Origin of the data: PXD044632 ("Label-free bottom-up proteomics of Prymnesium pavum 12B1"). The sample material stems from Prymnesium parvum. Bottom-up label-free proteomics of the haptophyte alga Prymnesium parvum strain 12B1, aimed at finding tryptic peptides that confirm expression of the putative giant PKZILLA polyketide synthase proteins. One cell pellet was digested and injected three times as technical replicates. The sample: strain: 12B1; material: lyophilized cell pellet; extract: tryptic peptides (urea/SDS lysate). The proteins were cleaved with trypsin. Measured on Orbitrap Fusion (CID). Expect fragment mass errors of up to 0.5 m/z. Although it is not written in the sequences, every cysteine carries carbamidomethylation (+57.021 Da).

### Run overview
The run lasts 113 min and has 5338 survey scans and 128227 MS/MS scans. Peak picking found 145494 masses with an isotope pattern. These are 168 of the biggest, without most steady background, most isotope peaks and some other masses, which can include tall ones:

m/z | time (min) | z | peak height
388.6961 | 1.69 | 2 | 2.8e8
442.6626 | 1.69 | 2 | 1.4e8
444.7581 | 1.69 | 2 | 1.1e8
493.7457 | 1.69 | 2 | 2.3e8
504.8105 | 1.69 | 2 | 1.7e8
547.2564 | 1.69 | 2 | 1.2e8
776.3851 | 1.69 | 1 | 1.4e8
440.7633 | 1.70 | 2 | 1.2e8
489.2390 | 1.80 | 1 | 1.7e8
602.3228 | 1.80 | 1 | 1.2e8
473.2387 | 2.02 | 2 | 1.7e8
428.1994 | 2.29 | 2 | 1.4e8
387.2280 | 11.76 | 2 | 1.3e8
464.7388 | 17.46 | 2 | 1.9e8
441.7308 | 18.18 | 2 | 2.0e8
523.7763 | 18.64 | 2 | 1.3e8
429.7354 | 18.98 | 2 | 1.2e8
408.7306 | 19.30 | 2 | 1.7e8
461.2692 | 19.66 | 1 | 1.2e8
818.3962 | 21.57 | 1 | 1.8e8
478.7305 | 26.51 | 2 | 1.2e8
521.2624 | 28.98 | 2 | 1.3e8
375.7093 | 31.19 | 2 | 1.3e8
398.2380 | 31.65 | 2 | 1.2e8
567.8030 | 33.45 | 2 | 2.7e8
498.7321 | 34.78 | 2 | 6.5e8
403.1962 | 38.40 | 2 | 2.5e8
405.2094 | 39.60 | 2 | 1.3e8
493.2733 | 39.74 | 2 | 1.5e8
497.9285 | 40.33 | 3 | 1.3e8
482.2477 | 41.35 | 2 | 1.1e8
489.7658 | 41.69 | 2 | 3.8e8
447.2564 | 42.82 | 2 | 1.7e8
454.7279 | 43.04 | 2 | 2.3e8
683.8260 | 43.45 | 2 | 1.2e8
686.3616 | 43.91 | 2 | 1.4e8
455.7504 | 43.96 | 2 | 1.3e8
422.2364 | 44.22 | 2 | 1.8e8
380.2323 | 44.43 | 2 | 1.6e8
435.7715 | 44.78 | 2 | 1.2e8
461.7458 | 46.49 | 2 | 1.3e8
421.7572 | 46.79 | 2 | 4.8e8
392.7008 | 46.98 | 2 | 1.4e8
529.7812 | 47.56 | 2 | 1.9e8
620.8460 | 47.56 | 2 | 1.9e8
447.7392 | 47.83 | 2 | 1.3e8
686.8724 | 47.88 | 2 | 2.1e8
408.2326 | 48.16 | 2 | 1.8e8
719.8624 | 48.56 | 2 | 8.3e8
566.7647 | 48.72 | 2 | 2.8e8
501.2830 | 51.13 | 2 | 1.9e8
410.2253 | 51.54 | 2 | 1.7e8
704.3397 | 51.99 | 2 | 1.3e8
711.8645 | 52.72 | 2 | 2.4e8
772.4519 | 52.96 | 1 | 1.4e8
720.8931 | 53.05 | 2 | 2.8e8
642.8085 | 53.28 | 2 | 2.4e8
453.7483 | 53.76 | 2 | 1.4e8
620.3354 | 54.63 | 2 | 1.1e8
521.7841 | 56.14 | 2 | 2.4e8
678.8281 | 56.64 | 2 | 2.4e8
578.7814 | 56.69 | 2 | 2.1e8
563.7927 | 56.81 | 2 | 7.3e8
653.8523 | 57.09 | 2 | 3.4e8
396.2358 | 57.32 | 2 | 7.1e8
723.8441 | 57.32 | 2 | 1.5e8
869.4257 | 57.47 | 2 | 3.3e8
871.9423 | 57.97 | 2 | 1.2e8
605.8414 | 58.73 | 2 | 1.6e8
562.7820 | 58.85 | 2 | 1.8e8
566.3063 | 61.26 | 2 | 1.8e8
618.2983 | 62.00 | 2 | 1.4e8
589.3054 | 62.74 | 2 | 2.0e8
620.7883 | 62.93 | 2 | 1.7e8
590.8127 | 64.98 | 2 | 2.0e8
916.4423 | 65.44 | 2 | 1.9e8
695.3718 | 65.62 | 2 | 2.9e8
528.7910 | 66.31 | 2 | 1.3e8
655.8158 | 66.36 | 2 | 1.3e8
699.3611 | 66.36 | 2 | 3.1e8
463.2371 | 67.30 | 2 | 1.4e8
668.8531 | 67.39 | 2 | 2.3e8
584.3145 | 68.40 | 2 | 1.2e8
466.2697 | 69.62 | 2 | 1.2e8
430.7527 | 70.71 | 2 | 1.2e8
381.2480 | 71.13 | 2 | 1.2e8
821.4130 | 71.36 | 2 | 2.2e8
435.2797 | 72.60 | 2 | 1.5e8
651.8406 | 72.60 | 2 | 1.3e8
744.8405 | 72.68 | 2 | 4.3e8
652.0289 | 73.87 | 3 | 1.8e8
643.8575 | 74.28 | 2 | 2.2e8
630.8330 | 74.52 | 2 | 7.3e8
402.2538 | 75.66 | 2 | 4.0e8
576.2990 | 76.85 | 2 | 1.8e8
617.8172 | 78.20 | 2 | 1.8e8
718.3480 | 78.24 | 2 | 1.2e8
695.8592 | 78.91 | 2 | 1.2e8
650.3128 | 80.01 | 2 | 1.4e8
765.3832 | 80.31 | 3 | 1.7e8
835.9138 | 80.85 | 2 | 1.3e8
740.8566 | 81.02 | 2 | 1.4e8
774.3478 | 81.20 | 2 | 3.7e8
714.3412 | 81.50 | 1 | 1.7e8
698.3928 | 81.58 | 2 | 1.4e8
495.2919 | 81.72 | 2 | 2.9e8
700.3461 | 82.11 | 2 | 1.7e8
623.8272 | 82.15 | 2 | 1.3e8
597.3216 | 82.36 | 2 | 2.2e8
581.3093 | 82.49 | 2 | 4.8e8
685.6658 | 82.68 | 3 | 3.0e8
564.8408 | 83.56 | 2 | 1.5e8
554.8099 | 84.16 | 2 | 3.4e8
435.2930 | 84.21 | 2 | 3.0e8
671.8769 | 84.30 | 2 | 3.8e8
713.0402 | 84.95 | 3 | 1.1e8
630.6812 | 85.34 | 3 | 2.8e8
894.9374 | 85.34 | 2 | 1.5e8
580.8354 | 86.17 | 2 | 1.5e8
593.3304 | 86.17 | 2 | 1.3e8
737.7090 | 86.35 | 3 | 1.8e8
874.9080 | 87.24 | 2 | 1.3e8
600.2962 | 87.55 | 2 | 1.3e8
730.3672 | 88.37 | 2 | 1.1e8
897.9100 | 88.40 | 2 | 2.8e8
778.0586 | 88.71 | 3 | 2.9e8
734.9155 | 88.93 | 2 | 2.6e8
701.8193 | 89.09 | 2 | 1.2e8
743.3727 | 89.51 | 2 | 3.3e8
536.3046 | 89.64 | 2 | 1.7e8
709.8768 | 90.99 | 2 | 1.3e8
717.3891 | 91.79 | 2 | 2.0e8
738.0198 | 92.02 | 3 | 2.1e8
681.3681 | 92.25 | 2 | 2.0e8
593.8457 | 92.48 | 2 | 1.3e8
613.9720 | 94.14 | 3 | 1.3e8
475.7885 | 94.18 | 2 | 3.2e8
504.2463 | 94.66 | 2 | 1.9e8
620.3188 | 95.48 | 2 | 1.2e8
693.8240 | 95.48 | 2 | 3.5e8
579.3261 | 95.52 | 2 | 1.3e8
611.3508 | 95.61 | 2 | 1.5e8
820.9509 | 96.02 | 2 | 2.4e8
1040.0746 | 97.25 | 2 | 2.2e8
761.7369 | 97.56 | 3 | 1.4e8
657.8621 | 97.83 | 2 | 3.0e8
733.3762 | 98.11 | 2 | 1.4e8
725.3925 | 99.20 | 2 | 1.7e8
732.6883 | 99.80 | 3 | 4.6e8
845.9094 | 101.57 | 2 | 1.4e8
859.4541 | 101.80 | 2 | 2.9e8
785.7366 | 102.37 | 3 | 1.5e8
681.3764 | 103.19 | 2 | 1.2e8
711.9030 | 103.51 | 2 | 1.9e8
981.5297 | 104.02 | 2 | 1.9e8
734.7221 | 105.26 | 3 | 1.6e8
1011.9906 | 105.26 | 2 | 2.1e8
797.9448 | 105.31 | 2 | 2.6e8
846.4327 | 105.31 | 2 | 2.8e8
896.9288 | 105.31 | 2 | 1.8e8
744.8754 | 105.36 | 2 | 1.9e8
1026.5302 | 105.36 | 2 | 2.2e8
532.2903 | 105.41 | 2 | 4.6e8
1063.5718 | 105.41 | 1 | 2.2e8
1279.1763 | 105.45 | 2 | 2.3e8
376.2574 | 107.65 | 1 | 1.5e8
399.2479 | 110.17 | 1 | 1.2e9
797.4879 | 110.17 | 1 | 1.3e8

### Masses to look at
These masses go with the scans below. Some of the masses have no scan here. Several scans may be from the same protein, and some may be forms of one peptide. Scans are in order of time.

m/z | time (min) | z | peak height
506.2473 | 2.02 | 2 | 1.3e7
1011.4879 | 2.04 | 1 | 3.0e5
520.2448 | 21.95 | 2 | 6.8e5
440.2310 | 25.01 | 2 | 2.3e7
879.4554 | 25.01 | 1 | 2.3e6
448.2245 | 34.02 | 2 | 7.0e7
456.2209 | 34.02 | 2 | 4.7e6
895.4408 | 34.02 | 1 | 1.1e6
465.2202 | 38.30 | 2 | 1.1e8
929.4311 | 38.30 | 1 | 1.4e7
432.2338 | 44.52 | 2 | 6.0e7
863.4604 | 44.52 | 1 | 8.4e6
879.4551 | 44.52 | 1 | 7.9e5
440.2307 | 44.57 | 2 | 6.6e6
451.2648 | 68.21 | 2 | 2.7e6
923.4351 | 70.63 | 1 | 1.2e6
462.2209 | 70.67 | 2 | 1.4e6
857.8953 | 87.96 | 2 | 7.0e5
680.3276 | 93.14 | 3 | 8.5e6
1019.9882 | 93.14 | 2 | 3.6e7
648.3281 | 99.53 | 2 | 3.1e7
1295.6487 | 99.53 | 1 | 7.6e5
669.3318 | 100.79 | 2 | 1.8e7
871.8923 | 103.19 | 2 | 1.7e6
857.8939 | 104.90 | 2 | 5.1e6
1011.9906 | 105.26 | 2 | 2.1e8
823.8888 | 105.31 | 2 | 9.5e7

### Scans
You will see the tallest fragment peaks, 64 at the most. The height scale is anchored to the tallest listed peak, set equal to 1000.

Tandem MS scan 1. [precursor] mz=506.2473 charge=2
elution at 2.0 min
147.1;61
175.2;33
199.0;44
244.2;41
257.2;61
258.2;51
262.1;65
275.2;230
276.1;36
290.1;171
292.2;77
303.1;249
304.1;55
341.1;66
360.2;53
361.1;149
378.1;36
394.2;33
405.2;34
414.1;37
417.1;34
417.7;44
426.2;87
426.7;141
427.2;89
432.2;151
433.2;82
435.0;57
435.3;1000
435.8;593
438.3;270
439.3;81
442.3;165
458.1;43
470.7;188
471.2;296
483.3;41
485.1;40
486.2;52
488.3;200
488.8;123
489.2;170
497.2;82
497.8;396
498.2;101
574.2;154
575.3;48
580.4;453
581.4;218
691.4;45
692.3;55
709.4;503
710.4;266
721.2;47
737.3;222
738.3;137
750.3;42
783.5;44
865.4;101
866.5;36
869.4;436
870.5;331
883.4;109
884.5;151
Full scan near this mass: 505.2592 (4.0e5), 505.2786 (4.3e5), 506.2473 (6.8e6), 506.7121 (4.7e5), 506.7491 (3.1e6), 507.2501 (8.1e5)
First choice: AACEAAYKK [almost certain]
Protein: Uncharacterized protein (AB1Y20_013387, A0AB34IGJ4)
Peak assignments: y7++ at 435.3, y6 at 709.4, y5 at 580.4, y7 at 869.4, y3 at 438.3, y6 13C at 710.4, b3 at 303.1, y2 at 275.2, b7 at 737.3, y5 13C at 581.4, y8++ at 470.7, b6 at 574.2, b4 at 432.2, b7 13C at 738.3, b8 at 865.4, prec-H2O++ at 497.2, y3 13C at 439.3, y1 at 147.1, y2-H2O at 257.2, y6-NH3 at 692.3, b6 13C at 575.3, y6-H2O at 691.4, b5-H2O at 485.1, b4-H2O at 414.1, b8 13C at 866.5

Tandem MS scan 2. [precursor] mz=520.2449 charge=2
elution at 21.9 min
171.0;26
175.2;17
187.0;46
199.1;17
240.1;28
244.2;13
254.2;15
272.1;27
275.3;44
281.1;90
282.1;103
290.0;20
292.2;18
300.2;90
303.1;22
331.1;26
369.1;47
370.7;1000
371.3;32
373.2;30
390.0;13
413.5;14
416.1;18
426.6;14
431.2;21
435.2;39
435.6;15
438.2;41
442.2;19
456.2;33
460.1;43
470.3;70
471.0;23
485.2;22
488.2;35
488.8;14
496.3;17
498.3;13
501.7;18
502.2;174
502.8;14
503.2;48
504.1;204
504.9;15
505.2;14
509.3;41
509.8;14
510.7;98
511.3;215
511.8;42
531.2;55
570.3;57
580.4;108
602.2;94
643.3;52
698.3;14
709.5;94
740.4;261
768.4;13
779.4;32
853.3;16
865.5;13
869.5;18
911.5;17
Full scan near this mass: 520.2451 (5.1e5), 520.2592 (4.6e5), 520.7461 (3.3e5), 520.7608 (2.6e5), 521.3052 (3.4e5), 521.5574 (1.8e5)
Compared with scan 1, the neutral mass is about 28.00 Da heavier. Recurring here: scan 1's y2, y3, y5, y6 and y7++. Moved by the same mass: that scan's b3 to 331.1, b4 to 460.1, b6 to 602.2.
First choice: [Formyl]-AACEAAYKK [highly likely]
Protein: Uncharacterized protein (AB1Y20_013387, A0AB34IGJ4)
Peak assignments: prec-H2O++ at 511.3, y5 at 580.4, b6 at 602.2, y6 at 709.5, b5 at 531.2, y2 at 275.3, b4 at 460.1, y4 at 509.3, y3 at 438.2, y7++ at 435.2, b2 at 171.0, b3 at 331.1, a3 at 303.1

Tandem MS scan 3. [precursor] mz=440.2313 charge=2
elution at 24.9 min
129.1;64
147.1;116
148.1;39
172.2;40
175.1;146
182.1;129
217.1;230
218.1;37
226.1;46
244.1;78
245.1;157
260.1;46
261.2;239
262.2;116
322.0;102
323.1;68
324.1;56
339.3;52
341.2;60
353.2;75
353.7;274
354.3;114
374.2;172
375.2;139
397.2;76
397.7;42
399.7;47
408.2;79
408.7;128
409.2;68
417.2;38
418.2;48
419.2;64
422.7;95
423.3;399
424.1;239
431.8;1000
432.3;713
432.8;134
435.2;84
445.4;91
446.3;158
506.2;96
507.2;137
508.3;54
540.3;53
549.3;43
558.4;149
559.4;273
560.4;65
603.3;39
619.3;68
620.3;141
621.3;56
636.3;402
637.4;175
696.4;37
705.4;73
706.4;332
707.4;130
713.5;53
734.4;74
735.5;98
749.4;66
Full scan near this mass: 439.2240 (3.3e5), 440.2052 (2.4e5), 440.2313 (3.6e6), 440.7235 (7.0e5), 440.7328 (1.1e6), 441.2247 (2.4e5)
First choice: SSM[Oxidation]LALNK [almost certain]
Protein: Uncharacterized protein (AB1Y20_013387, A0AB34IGJ4)
Peak assignments: y2 at 261.2, y3 at 374.2, y5 at 558.4, b2 at 175.1, a2 or y1 at 147.1, b3 at 322.0, b5 at 506.2, y4 at 445.4, b4 at 435.2, y2-NH3 at 244.1, y6++ at 353.2, b6 at 619.3, y1-H2O at 129.1, y5-H2O at 540.3, b4-H2O at 417.2

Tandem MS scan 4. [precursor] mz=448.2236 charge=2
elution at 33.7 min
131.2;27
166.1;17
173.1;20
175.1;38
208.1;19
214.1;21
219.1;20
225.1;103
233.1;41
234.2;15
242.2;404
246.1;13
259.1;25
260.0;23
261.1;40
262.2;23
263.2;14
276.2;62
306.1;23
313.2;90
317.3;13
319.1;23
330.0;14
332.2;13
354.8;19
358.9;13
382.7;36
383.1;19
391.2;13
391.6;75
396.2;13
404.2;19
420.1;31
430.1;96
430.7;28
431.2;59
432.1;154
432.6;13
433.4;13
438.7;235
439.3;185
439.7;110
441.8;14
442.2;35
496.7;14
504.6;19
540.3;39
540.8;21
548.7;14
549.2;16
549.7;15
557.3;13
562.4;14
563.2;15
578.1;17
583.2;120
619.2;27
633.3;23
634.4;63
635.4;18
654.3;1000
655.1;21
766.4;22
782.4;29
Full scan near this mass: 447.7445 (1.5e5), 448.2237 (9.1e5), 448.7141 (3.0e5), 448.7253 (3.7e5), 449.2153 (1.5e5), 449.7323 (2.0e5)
First choice: IQAYNMR [almost certain]
Protein: Uncharacterized protein (AB1Y20_013387, A0AB34IGJ4)
Peak assignments: y5 at 654.3, b2 at 242.2, prec-H2O++ at 439.3, y4 at 583.2, b2-NH3 at 225.1, b3 at 313.2, y1 at 175.1, y3 at 420.1, y6 at 782.4, y2 at 306.1, a2 at 214.1

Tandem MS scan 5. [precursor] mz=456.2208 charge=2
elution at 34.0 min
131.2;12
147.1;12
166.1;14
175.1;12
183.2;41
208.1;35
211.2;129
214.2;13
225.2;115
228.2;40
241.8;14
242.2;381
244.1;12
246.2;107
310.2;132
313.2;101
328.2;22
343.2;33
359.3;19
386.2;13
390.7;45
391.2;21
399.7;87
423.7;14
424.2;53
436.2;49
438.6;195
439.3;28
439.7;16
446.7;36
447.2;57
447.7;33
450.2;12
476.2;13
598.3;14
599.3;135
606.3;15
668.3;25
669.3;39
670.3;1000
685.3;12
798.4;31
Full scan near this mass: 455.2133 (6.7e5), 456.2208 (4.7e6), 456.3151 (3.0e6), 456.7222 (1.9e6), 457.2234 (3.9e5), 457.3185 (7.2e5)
Relative to scan 4, the neutral mass is about 15.99 Da heavier. Shared peaks include scan 4's b2, b3 and y1. Moved by the same mass: that scan's y3 to 436.2, y4 to 599.3, y5 to 670.3, y6 to 798.4.
First choice: IQAYNM[Oxidation]R [almost certain]
Protein: Uncharacterized protein (AB1Y20_013387, A0AB34IGJ4)
Peak assignments: y5 at 670.3, b2 at 242.2, y4 at 599.3, b2-NH3 at 225.2, b3 at 313.2, y6++ at 399.7, prec-H2O++ at 447.2, y3 at 436.2, y6 at 798.4, y1 at 175.1

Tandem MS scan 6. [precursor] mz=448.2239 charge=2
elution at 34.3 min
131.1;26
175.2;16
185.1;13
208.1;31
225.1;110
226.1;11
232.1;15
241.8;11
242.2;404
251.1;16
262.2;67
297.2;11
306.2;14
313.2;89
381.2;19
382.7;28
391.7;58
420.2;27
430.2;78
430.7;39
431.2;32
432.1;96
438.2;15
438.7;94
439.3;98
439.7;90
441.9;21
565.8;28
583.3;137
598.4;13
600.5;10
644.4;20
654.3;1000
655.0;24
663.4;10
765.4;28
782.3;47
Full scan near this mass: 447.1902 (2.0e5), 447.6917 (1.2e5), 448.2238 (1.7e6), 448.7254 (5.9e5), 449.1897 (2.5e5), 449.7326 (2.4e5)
Same precursor as scan 4. The peaks in common include that scan's b2, b3, y1, y2, y3, y4, y5 and y6.
First choice: IQAYNMR [almost certain]
Protein: Uncharacterized protein (AB1Y20_013387, A0AB34IGJ4)
Peak assignments: y5 at 654.3, b2 at 242.2, y4 at 583.3, b2-NH3 at 225.1, prec-H2O++ at 439.3, b3 at 313.2, y6++ at 391.7, y6 at 782.3, y6-NH3 at 765.4, y3 at 420.2, y1 at 175.2, y2 at 306.2

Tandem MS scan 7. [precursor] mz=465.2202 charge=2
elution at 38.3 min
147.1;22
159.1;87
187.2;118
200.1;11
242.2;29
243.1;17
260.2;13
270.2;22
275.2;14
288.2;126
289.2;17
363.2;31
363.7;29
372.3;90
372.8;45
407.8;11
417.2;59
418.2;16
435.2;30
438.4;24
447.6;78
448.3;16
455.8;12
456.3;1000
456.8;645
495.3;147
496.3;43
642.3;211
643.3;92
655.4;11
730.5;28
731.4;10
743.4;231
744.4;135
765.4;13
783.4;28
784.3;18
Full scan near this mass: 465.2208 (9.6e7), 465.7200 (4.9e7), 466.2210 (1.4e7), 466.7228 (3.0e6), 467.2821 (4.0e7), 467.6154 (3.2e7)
First choice: DATFGYQK [almost certain]
Protein: Uncharacterized protein (AB1Y20_013387, A0AB34IGJ4)
Peak assignments: prec-H2O++ at 456.3, y6 at 743.4, y5 at 642.3, y4 at 495.3, y6 13C at 744.4, b3 at 288.2, b2 at 187.2, y5 13C at 643.3, y6++ at 372.3, a2 at 159.1, b4-H2O at 417.2, y4 13C at 496.3, y6-H2O++ at 363.2, b4 at 435.2, b7 at 783.4, y3 at 438.4, y1 at 147.1, b3-H2O at 270.2, b7 13C at 784.3, b4-H2O 13C at 418.2, y2 at 275.2, a3 at 260.2, b7-H2O at 765.4

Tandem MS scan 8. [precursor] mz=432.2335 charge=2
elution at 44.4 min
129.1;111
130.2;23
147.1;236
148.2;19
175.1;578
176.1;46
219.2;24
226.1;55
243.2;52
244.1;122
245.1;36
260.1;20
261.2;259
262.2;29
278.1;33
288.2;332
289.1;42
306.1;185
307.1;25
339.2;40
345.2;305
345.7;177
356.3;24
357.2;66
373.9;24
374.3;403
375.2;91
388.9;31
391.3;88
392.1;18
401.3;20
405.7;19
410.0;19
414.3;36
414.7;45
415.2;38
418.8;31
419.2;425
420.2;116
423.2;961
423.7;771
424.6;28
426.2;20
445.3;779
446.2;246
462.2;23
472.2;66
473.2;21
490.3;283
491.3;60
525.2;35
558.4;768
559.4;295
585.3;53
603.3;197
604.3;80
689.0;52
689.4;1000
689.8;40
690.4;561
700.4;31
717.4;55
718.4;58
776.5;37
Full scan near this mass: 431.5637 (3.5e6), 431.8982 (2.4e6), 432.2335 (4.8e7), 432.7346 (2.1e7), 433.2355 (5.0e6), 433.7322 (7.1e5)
Compared with scan 3, this peptide measures about 16.00 Da lighter. The peaks in common include scan 3's b2, y2, y3, y4 and y5. Moved by the same mass, divided by the ion's charge: scan 3's b3 to 306.1, b4 to 419.2, b5 to 490.3, b6 to 603.3, y6++ to 345.2.
First choice: SSMLALNK [almost certain]
Protein: Uncharacterized protein (AB1Y20_013387, A0AB34IGJ4)
Peak assignments: y6 at 689.4, prec-H2O++ at 423.2, y4 at 445.3, y5 at 558.4, b2 at 175.1, b4 at 419.2, y3 at 374.3, b3-H2O at 288.2, y6++ at 345.2, y5 13C at 559.4, b5 at 490.3, y2 at 261.2, y4 13C at 446.2, y1 or a2 at 147.1, b6 at 603.3, b3 at 306.1, y2-NH3 at 244.1, b4 13C at 420.2, y1-H2O at 129.1, y3 13C at 375.2, b6 13C at 604.3, b5-H2O at 472.2, y3-NH3 at 357.2, b5 13C at 491.3, b7 at 717.4, b6-H2O at 585.3, y2-H2O at 243.2, y7 at 776.5, a3 at 278.1, b7-NH3 at 700.4, y3-H2O at 356.3, a5 at 462.2, b5-H2O 13C at 473.2

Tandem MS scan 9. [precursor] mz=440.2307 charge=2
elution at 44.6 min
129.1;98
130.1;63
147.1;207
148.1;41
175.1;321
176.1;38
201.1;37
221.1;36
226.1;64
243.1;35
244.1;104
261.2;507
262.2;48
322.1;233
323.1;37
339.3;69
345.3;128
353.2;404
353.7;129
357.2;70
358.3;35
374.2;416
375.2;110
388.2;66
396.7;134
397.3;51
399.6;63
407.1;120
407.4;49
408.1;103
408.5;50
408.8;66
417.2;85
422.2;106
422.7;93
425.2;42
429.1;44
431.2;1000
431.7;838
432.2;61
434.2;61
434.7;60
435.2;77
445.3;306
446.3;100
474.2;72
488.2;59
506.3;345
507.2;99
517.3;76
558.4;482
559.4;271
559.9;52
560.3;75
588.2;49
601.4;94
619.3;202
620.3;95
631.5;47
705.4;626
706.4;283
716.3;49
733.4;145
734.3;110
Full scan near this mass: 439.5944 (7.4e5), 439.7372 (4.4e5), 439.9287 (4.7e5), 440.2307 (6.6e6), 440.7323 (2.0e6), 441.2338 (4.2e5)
The same precursor as scan 3, but 20 min later. The peaks in common include scan 3's b4, b5, b6, y2, y3, y4, y5 and y6++.
First choice: SSM[Oxidation]LALNK [almost certain]
Protein: Uncharacterized protein (AB1Y20_013387, A0AB34IGJ4)
Peak assignments: prec-H2O++ at 431.2, y6 at 705.4, y2 at 261.2, y5 at 558.4, y3 at 374.2, y6++ at 353.2, b5 at 506.3, b2 at 175.1, y4 at 445.3, y6 13C at 706.4, b3 at 322.1, y1 or a2 at 147.1, b6 at 619.3, b7 at 733.4, y7++ at 396.7, y3 13C at 375.2, y2-NH3 at 244.1, y4 13C at 446.3, b5 13C at 507.2, y1-H2O at 129.1, b6 13C at 620.3, b6-H2O at 601.4, b4-H2O at 417.2, b4 at 435.2, y3-NH3 at 357.2, b5-H2O at 488.2, b7-NH3 at 716.3, y2-H2O at 243.1

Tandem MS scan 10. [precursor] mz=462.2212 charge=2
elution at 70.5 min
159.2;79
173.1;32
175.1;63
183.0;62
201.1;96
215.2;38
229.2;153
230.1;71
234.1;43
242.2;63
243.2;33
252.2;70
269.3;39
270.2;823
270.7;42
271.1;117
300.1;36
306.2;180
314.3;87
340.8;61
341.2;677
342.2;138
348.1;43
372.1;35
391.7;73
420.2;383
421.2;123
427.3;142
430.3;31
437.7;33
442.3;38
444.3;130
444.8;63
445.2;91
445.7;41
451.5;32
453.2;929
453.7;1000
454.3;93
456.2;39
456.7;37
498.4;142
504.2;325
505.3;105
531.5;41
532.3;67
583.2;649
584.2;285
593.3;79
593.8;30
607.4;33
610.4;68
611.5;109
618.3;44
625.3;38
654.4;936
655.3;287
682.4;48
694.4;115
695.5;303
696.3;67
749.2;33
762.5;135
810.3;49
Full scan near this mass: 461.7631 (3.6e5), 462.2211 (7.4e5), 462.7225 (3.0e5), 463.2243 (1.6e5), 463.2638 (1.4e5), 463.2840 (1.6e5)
Against scan 6, this peptide measures about 27.99 Da heavier. Recurring here: that scan's y1, y2, y3, y4, y5 and y6++. Moved by the same mass: scan 6's b2 to 270.2, b3 to 341.2.
First choice: [Formyl]-IQAYNMR [highly likely]
Protein: Uncharacterized protein (AB1Y20_013387, A0AB34IGJ4)
Peak assignments: y5 at 654.4, prec-H2O++ at 453.2, b2 at 270.2, b3 at 341.2, y4 at 583.2, y3 at 420.2, b4 at 504.2, y5 13C at 655.3, y4 13C at 584.2, y2 at 306.2, y3 13C at 421.2, b4 13C at 505.3, y6++ at 391.7, b2-H2O at 252.2, y1 at 175.1, a2 at 242.2, b5 at 618.3

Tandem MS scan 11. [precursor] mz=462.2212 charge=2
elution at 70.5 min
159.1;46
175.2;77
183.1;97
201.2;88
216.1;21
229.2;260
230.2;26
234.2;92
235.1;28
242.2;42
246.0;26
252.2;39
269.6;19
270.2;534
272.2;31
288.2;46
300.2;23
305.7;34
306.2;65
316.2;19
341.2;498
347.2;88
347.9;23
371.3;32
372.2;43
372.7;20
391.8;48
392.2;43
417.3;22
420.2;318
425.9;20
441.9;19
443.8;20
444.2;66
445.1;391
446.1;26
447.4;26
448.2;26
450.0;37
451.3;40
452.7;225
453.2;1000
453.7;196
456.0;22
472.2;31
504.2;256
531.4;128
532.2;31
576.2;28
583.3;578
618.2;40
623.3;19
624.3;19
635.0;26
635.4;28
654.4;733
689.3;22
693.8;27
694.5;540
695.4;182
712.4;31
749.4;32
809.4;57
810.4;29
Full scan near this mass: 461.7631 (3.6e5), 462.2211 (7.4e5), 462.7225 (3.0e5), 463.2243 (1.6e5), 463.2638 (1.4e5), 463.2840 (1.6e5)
Same precursor as scan 10 and at about the same time. Recurring here: scan 10's b2, b3, b4, y1, y2, y3, y4 and y5.
First choice: [Formyl]-IQAYNMR [highly likely]
Protein: Uncharacterized protein (AB1Y20_013387, A0AB34IGJ4)
Peak assignments: prec-H2O++ at 453.2, y5 at 654.4, y4 at 583.3, b2 at 270.2, b3 at 341.2, y3 at 420.2, b4 at 504.2, y1 at 175.2, y2 at 306.2, y2-H2O at 288.2, a2 at 242.2, b2-H2O at 252.2, b6 at 749.4

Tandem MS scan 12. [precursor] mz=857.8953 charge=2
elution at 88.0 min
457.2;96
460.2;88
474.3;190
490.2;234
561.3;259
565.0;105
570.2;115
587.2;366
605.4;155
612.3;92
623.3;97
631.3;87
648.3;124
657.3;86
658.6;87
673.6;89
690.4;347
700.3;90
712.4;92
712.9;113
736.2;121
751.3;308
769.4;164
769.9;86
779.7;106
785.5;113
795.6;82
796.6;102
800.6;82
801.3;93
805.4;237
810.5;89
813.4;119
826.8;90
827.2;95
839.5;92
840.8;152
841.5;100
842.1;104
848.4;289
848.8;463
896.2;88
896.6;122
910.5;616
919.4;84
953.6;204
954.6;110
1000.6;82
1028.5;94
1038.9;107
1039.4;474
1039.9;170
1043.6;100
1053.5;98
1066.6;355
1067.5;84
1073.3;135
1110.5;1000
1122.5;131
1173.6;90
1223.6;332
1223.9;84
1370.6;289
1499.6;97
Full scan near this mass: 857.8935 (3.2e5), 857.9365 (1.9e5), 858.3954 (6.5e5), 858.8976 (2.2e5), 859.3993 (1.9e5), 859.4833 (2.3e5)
First choice: SEGAFLAEGYEADVTR [almost certain]
Protein: Uncharacterized protein (AB1Y20_013387, A0AB34IGJ4)
Peak assignments: y10 at 1110.5, y8 at 910.5, y9 at 1039.4, prec-H2O++ at 848.8, b6-H2O at 587.2, y6 at 690.4, y11 at 1223.6, y12 at 1370.6, y5 at 561.3, b8 at 805.4, y4 at 490.2, b6 at 605.4, a7 at 648.3, y11++ at 612.3

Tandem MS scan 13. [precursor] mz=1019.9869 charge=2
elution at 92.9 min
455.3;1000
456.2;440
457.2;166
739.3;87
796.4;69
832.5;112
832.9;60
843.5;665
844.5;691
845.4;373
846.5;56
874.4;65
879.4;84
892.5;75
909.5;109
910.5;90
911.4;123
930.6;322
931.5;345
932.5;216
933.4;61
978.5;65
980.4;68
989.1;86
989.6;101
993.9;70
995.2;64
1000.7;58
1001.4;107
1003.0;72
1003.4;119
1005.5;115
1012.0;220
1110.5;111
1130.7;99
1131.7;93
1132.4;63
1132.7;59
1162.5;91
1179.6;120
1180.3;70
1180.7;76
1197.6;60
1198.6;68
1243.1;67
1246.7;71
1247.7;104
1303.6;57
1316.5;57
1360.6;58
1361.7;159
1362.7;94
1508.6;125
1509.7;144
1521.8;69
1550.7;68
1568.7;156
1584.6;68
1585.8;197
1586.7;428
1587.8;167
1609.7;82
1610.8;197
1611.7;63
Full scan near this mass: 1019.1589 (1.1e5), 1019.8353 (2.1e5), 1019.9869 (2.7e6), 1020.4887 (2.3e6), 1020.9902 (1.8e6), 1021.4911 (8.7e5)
First choice: IGIFTM[Oxidation]DDISSPYQPGGPK [highly likely]
Protein: Uncharacterized protein (AB1Y20_013387, A0AB34IGJ4)
Peak assignments: y5 at 455.3, y8 at 843.5, y9 at 930.6, b8 at 909.5, y11 at 1130.7, b14 at 1584.6, y10-NH3 at 1000.7, y13 at 1360.6

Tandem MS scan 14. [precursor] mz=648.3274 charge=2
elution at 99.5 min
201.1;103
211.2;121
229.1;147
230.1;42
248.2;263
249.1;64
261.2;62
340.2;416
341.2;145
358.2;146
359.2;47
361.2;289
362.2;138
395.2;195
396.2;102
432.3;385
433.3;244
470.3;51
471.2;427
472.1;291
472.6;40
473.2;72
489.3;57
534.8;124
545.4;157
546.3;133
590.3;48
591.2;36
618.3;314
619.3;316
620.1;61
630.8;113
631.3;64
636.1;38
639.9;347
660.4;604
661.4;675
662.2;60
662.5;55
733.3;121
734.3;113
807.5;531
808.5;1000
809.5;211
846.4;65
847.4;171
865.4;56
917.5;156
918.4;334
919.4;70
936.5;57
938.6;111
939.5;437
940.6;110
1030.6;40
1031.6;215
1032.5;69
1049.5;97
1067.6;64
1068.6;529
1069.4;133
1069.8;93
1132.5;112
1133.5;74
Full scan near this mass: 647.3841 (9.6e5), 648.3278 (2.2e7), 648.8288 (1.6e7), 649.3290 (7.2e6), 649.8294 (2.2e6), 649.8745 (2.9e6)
First choice: EVEMFDLALTK [almost certain]
Protein: Uncharacterized protein (AB1Y20_013387, A0AB34IGJ4)
Peak assignments: y6 at 660.4, y7 at 807.5, b4-H2O at 471.2, b3-H2O at 340.2, y4 at 432.3, b5-H2O at 618.3, y3 at 361.2, y2 at 248.2, y5 at 545.4, b8-H2O at 917.5, b2 at 229.1, b3 at 358.2, b6-H2O at 733.3, b2-H2O at 211.2, y8 at 938.6, a2 at 201.1, y9-H2O at 1049.5, b7-H2O at 846.4, y9 at 1067.6, b4 at 489.3, b3 13C at 359.2, b9-H2O at 1030.6

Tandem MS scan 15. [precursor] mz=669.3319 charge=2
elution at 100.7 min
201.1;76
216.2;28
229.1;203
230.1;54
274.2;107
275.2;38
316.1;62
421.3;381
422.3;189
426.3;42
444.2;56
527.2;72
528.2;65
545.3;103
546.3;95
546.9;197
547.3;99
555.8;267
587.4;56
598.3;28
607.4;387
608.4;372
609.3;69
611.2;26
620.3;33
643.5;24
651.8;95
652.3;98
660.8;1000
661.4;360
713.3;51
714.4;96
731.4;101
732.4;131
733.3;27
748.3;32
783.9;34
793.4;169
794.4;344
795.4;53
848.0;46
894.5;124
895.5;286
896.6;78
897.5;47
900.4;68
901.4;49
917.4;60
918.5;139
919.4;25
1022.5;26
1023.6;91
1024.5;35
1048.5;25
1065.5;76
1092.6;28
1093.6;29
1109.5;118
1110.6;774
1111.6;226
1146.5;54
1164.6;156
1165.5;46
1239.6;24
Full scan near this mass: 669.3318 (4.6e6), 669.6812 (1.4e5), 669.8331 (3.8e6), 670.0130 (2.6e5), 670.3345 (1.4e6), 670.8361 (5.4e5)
First choice: VESQTWWFVR [almost certain]
Protein: Uncharacterized protein (AB1Y20_013387, A0AB34IGJ4)
Peak assignments: y4 at 607.4, y3 at 421.3, y8++ at 555.8, b2 at 229.1, y5 at 793.4, y6 at 894.5, y8 at 1109.5, y2 at 274.2, b5 at 545.3, b6 at 731.4, b6-NH3 at 714.4, a2 at 201.1, b5-H2O at 527.2, b7-NH3 at 900.4, b3 at 316.1, b7 at 917.4, b4 at 444.2, b9-NH3 at 1146.5, b6-H2O at 713.3, b7-NH3 13C at 901.4, b4-H2O at 426.3, y8-NH3 at 1092.6, y7 at 1022.5

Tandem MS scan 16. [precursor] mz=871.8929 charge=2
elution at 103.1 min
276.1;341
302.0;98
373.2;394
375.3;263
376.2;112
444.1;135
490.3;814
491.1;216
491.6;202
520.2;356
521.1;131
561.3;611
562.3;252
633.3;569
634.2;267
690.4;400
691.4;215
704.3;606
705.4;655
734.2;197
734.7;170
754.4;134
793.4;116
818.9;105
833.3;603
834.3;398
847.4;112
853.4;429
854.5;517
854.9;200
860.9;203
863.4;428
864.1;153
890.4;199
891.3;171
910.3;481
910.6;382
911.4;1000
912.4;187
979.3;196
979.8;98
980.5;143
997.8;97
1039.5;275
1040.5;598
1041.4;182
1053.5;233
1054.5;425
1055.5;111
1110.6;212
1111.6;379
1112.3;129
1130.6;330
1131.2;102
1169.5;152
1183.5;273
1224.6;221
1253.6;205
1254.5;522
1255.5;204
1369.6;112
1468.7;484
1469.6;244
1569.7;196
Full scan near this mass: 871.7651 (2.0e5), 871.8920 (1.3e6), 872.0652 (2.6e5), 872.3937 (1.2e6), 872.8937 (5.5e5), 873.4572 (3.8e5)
Relative to scan 12, the neutral mass is about 28.00 Da heavier. Shared peaks include that scan's y4, y5, y6, y8, y9 and y10. Moved by the same mass: that scan's b6 to 633.3, b8 to 833.3.
First choice: [Formyl]-SEGAFLAEGYEADVTR [highly likely]
Protein: Uncharacterized protein (AB1Y20_013387, A0AB34IGJ4)
Peak assignments: y4 at 490.3, y5 at 561.3, b7 at 704.3, b8 at 833.3, b6 at 633.3, y8 at 910.3, y7 at 853.4, prec-H2O++ at 863.4, y6 at 690.4, b8 13C at 834.3, b4 at 373.2, b5 at 520.2, y2 at 276.1, y9 at 1039.5, b6 13C at 634.2, y3 at 375.3, y5 13C at 562.3, b10 at 1053.5, y4 13C at 491.1, y6 13C at 691.4, y10 at 1110.6, b12 at 1253.6, b9 at 890.4, b5 13C at 521.1, b3 at 302.0

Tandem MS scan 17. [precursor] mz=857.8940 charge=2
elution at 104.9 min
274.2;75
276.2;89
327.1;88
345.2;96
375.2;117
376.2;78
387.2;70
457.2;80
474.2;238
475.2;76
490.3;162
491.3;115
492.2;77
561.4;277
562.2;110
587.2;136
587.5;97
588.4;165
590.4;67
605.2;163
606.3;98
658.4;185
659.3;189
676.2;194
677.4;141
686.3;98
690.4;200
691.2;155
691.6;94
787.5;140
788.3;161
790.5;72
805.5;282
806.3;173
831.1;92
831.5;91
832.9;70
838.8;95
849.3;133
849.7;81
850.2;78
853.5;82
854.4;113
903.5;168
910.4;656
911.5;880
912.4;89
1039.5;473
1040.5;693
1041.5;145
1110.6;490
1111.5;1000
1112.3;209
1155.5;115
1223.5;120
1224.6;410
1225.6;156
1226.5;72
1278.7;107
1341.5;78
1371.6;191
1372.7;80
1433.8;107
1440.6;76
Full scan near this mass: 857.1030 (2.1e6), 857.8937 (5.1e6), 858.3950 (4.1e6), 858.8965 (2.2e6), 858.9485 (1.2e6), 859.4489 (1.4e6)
Same precursor as scan 12, but 17 min later. Shared peaks include that scan's b8, y4, y5, y6, y8, y9, y10 and y11.
First choice: SEGAFLAEGYEADVTR [almost certain]
Protein: Uncharacterized protein (AB1Y20_013387, A0AB34IGJ4)
Peak assignments: y8 at 910.4, y10 at 1110.6, y9 at 1039.5, b8 at 805.5, y5 at 561.4, b5-H2O at 474.2, y6 at 690.4, b7 at 676.2, b7-H2O at 658.4, b8 13C at 806.3, b6 at 605.2, y4 at 490.3, b12 at 1225.6, y11 at 1223.5, y3 at 375.2, y5 13C at 562.2, b4 at 345.2, y2 at 276.2, b4-H2O at 327.1, y7 at 853.5, b5 at 492.2, b3 at 274.2, b12 13C at 1226.5

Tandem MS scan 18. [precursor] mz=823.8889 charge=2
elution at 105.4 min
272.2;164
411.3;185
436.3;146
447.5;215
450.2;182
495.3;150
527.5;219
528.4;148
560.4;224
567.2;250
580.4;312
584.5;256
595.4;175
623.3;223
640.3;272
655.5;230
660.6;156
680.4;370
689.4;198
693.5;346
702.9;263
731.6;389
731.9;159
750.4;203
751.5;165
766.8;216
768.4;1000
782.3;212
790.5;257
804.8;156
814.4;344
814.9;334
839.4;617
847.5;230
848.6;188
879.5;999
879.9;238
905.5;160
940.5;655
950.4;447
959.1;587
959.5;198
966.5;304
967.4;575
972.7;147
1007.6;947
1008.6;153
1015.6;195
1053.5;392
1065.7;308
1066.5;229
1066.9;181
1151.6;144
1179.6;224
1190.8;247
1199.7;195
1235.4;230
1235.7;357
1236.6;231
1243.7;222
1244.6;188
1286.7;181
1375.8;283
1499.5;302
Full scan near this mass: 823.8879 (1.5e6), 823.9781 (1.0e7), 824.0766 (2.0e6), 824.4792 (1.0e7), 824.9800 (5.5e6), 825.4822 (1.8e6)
First choice: EYSDVLTALDEYTK [almost certain]
Protein: Uncharacterized protein (AB1Y20_013387, A0AB34IGJ4)
Peak assignments: y6 at 768.4, b8 at 879.5, y8 at 940.5, y7 at 839.4, y9 at 1053.5, prec-H2O++ at 814.4, y9++ at 527.5, y6-H2O or y13-H2O++ at 750.4, b6-H2O at 689.4, y3 at 411.3, b4 at 495.3

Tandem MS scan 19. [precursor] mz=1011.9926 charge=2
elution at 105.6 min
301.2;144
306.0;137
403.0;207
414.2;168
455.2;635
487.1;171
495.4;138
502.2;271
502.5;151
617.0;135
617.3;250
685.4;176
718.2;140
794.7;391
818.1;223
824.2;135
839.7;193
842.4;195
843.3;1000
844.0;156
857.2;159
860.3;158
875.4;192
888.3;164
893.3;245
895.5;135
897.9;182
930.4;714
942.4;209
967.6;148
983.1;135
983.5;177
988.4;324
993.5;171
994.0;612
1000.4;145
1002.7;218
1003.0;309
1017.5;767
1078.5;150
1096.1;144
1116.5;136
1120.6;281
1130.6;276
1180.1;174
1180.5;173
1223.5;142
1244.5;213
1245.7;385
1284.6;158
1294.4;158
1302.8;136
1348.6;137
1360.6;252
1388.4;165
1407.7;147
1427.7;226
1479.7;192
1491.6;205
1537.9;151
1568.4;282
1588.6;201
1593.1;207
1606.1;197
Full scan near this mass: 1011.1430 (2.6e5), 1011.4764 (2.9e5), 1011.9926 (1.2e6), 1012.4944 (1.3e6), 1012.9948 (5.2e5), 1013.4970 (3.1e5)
Relative to scan 13, the neutral mass is about 15.99 Da lighter. The peaks in common include scan 13's y5, y8, y9, y11 and y13. Moved by the same mass: scan 13's b8 to 893.3.
First choice: IGIFTMDDISSPYQPGGPK [almost certain]
Protein: Uncharacterized protein (AB1Y20_013387, A0AB34IGJ4)
Peak assignments: y8 at 843.3, y10 at 1017.5, y9 at 930.4, y5 at 455.2, y12 at 1245.7, b9-H2O at 988.4, prec-H2O++ at 1003.0, y11 at 1130.6, y13 at 1360.6, b8 at 893.3, y14 at 1491.6, b8-H2O at 875.4, b11 at 1180.5, y10-NH3 at 1000.4, y3 at 301.2

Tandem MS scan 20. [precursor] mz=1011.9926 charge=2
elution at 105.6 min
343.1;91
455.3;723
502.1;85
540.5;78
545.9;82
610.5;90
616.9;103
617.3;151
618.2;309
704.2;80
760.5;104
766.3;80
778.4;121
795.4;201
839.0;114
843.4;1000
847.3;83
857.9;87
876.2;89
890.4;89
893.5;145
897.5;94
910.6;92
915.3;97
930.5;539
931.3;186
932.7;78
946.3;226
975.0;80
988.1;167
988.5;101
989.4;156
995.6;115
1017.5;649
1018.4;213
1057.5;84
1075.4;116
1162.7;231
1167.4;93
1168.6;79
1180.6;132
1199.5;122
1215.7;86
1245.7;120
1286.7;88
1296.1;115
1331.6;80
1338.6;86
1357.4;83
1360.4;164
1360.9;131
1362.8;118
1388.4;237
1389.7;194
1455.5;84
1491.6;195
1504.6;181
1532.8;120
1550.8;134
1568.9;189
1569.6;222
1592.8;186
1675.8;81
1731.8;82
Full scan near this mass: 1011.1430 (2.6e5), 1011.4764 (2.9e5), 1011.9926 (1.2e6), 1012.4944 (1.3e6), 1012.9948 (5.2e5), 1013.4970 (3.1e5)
Same precursor as scan 19 and at about the same time. Shared peaks include scan 19's b11, y5, y8, y9, y10, y12, y13 and y14.
First choice: IGIFTMDDISSPYQPGGPK [almost certain]
Protein: Uncharacterized protein (AB1Y20_013387, A0AB34IGJ4)
Peak assignments: y8 at 843.4, y5 at 455.3, y10 at 1017.5, y9 at 930.5, b11-H2O at 1162.7, y10 13C at 1018.4, y14 at 1491.6, b14 at 1568.9, y9 13C at 931.3, y15 at 1592.8, b8 at 893.5, b14-H2O at 1550.8, b11 at 1180.6, y13 at 1360.9, b7 at 778.4, y12 at 1245.7, b10-H2O at 1075.4, b7-H2O at 760.5, b9-H2O at 988.5

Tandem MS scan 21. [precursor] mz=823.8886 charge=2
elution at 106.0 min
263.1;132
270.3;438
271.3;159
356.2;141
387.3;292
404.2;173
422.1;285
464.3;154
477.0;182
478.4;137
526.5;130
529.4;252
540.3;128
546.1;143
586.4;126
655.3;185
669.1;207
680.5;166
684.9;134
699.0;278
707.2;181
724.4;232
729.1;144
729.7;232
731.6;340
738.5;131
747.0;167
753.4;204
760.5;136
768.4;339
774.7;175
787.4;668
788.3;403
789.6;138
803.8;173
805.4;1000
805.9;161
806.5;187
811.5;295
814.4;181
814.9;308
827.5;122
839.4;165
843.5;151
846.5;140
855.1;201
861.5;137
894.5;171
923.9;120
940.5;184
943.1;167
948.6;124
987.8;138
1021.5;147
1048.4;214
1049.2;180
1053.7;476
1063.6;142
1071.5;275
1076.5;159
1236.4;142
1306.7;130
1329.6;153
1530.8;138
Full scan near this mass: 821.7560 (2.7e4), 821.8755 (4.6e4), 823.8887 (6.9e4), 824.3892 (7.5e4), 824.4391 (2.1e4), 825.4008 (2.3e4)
The same precursor as scan 18. The peaks in common include scan 18's y6, y7, y8 and y9.
First choice: EYSDVLTALDEYTK [highly likely]
Protein: Uncharacterized protein (AB1Y20_013387, A0AB34IGJ4)
Peak assignments: y9 at 1053.7, y6 at 768.4, prec-H2O++ at 814.9, y5 at 655.3, y8 at 940.5, b6 at 707.2, y7 at 839.4, b11 at 1236.4, b8-H2O at 861.5, y4 at 540.3

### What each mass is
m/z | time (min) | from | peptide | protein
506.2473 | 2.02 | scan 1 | AACEAAYKK | Uncharacterized protein (A0AB34IGJ4)
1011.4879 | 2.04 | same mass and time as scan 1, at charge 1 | AACEAAYKK | Uncharacterized protein (A0AB34IGJ4)
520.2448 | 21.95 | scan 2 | [Formyl]-AACEAAYKK | Uncharacterized protein (A0AB34IGJ4)
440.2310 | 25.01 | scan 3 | SSM[Oxidation]LALNK | Uncharacterized protein (A0AB34IGJ4)
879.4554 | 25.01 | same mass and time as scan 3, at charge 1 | SSM[Oxidation]LALNK | Uncharacterized protein (A0AB34IGJ4)
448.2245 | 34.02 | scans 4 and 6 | IQAYNMR | Uncharacterized protein (A0AB34IGJ4)
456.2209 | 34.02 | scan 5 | IQAYNM[Oxidation]R | Uncharacterized protein (A0AB34IGJ4)
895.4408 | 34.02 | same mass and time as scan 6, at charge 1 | IQAYNMR | Uncharacterized protein (A0AB34IGJ4)
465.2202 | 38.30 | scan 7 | DATFGYQK | Uncharacterized protein (A0AB34IGJ4)
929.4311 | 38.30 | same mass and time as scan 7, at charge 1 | DATFGYQK | Uncharacterized protein (A0AB34IGJ4)
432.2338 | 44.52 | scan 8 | SSMLALNK | Uncharacterized protein (A0AB34IGJ4)
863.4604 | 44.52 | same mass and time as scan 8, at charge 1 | SSMLALNK | Uncharacterized protein (A0AB34IGJ4)
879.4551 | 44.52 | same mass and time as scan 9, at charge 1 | SSM[Oxidation]LALNK | Uncharacterized protein (A0AB34IGJ4)
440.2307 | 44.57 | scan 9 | SSM[Oxidation]LALNK | Uncharacterized protein (A0AB34IGJ4)
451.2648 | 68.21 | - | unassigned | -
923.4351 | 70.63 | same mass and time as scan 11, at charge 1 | [Formyl]-IQAYNMR | Uncharacterized protein (A0AB34IGJ4)
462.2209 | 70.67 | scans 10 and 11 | [Formyl]-IQAYNMR | Uncharacterized protein (A0AB34IGJ4)
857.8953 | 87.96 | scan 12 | SEGAFLAEGYEADVTR | Uncharacterized protein (A0AB34IGJ4)
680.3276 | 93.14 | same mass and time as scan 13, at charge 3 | IGIFTM[Oxidation]DDISSPYQPGGPK | Uncharacterized protein (A0AB34IGJ4)
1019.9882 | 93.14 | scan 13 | IGIFTM[Oxidation]DDISSPYQPGGPK | Uncharacterized protein (A0AB34IGJ4)
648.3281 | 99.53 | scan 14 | EVEMFDLALTK | Uncharacterized protein (A0AB34IGJ4)
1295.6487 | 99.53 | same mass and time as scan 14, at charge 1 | EVEMFDLALTK | Uncharacterized protein (A0AB34IGJ4)
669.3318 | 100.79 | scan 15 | VESQTWWFVR | Uncharacterized protein (A0AB34IGJ4)
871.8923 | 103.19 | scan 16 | [Formyl]-SEGAFLAEGYEADVTR | Uncharacterized protein (A0AB34IGJ4)
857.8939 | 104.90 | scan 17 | SEGAFLAEGYEADVTR | Uncharacterized protein (A0AB34IGJ4)
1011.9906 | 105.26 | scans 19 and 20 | IGIFTMDDISSPYQPGGPK | Uncharacterized protein (A0AB34IGJ4)
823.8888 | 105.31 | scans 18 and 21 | EYSDVLTALDEYTK | Uncharacterized protein (A0AB34IGJ4)

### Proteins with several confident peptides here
- Scans 1, 2, 3, 4, 5, 6, 7, 8, 9, 10, 11, 12, 13, 14, 15, 16, 17, 18, 19, 20 and 21: 9 peptides of Uncharacterized protein (AB1Y20_013387, A0AB34IGJ4). These scans cover residues 72-90, 94-117, 136-145, 150-164, 170-178, 182-192 and 201-214 of its 216 residues.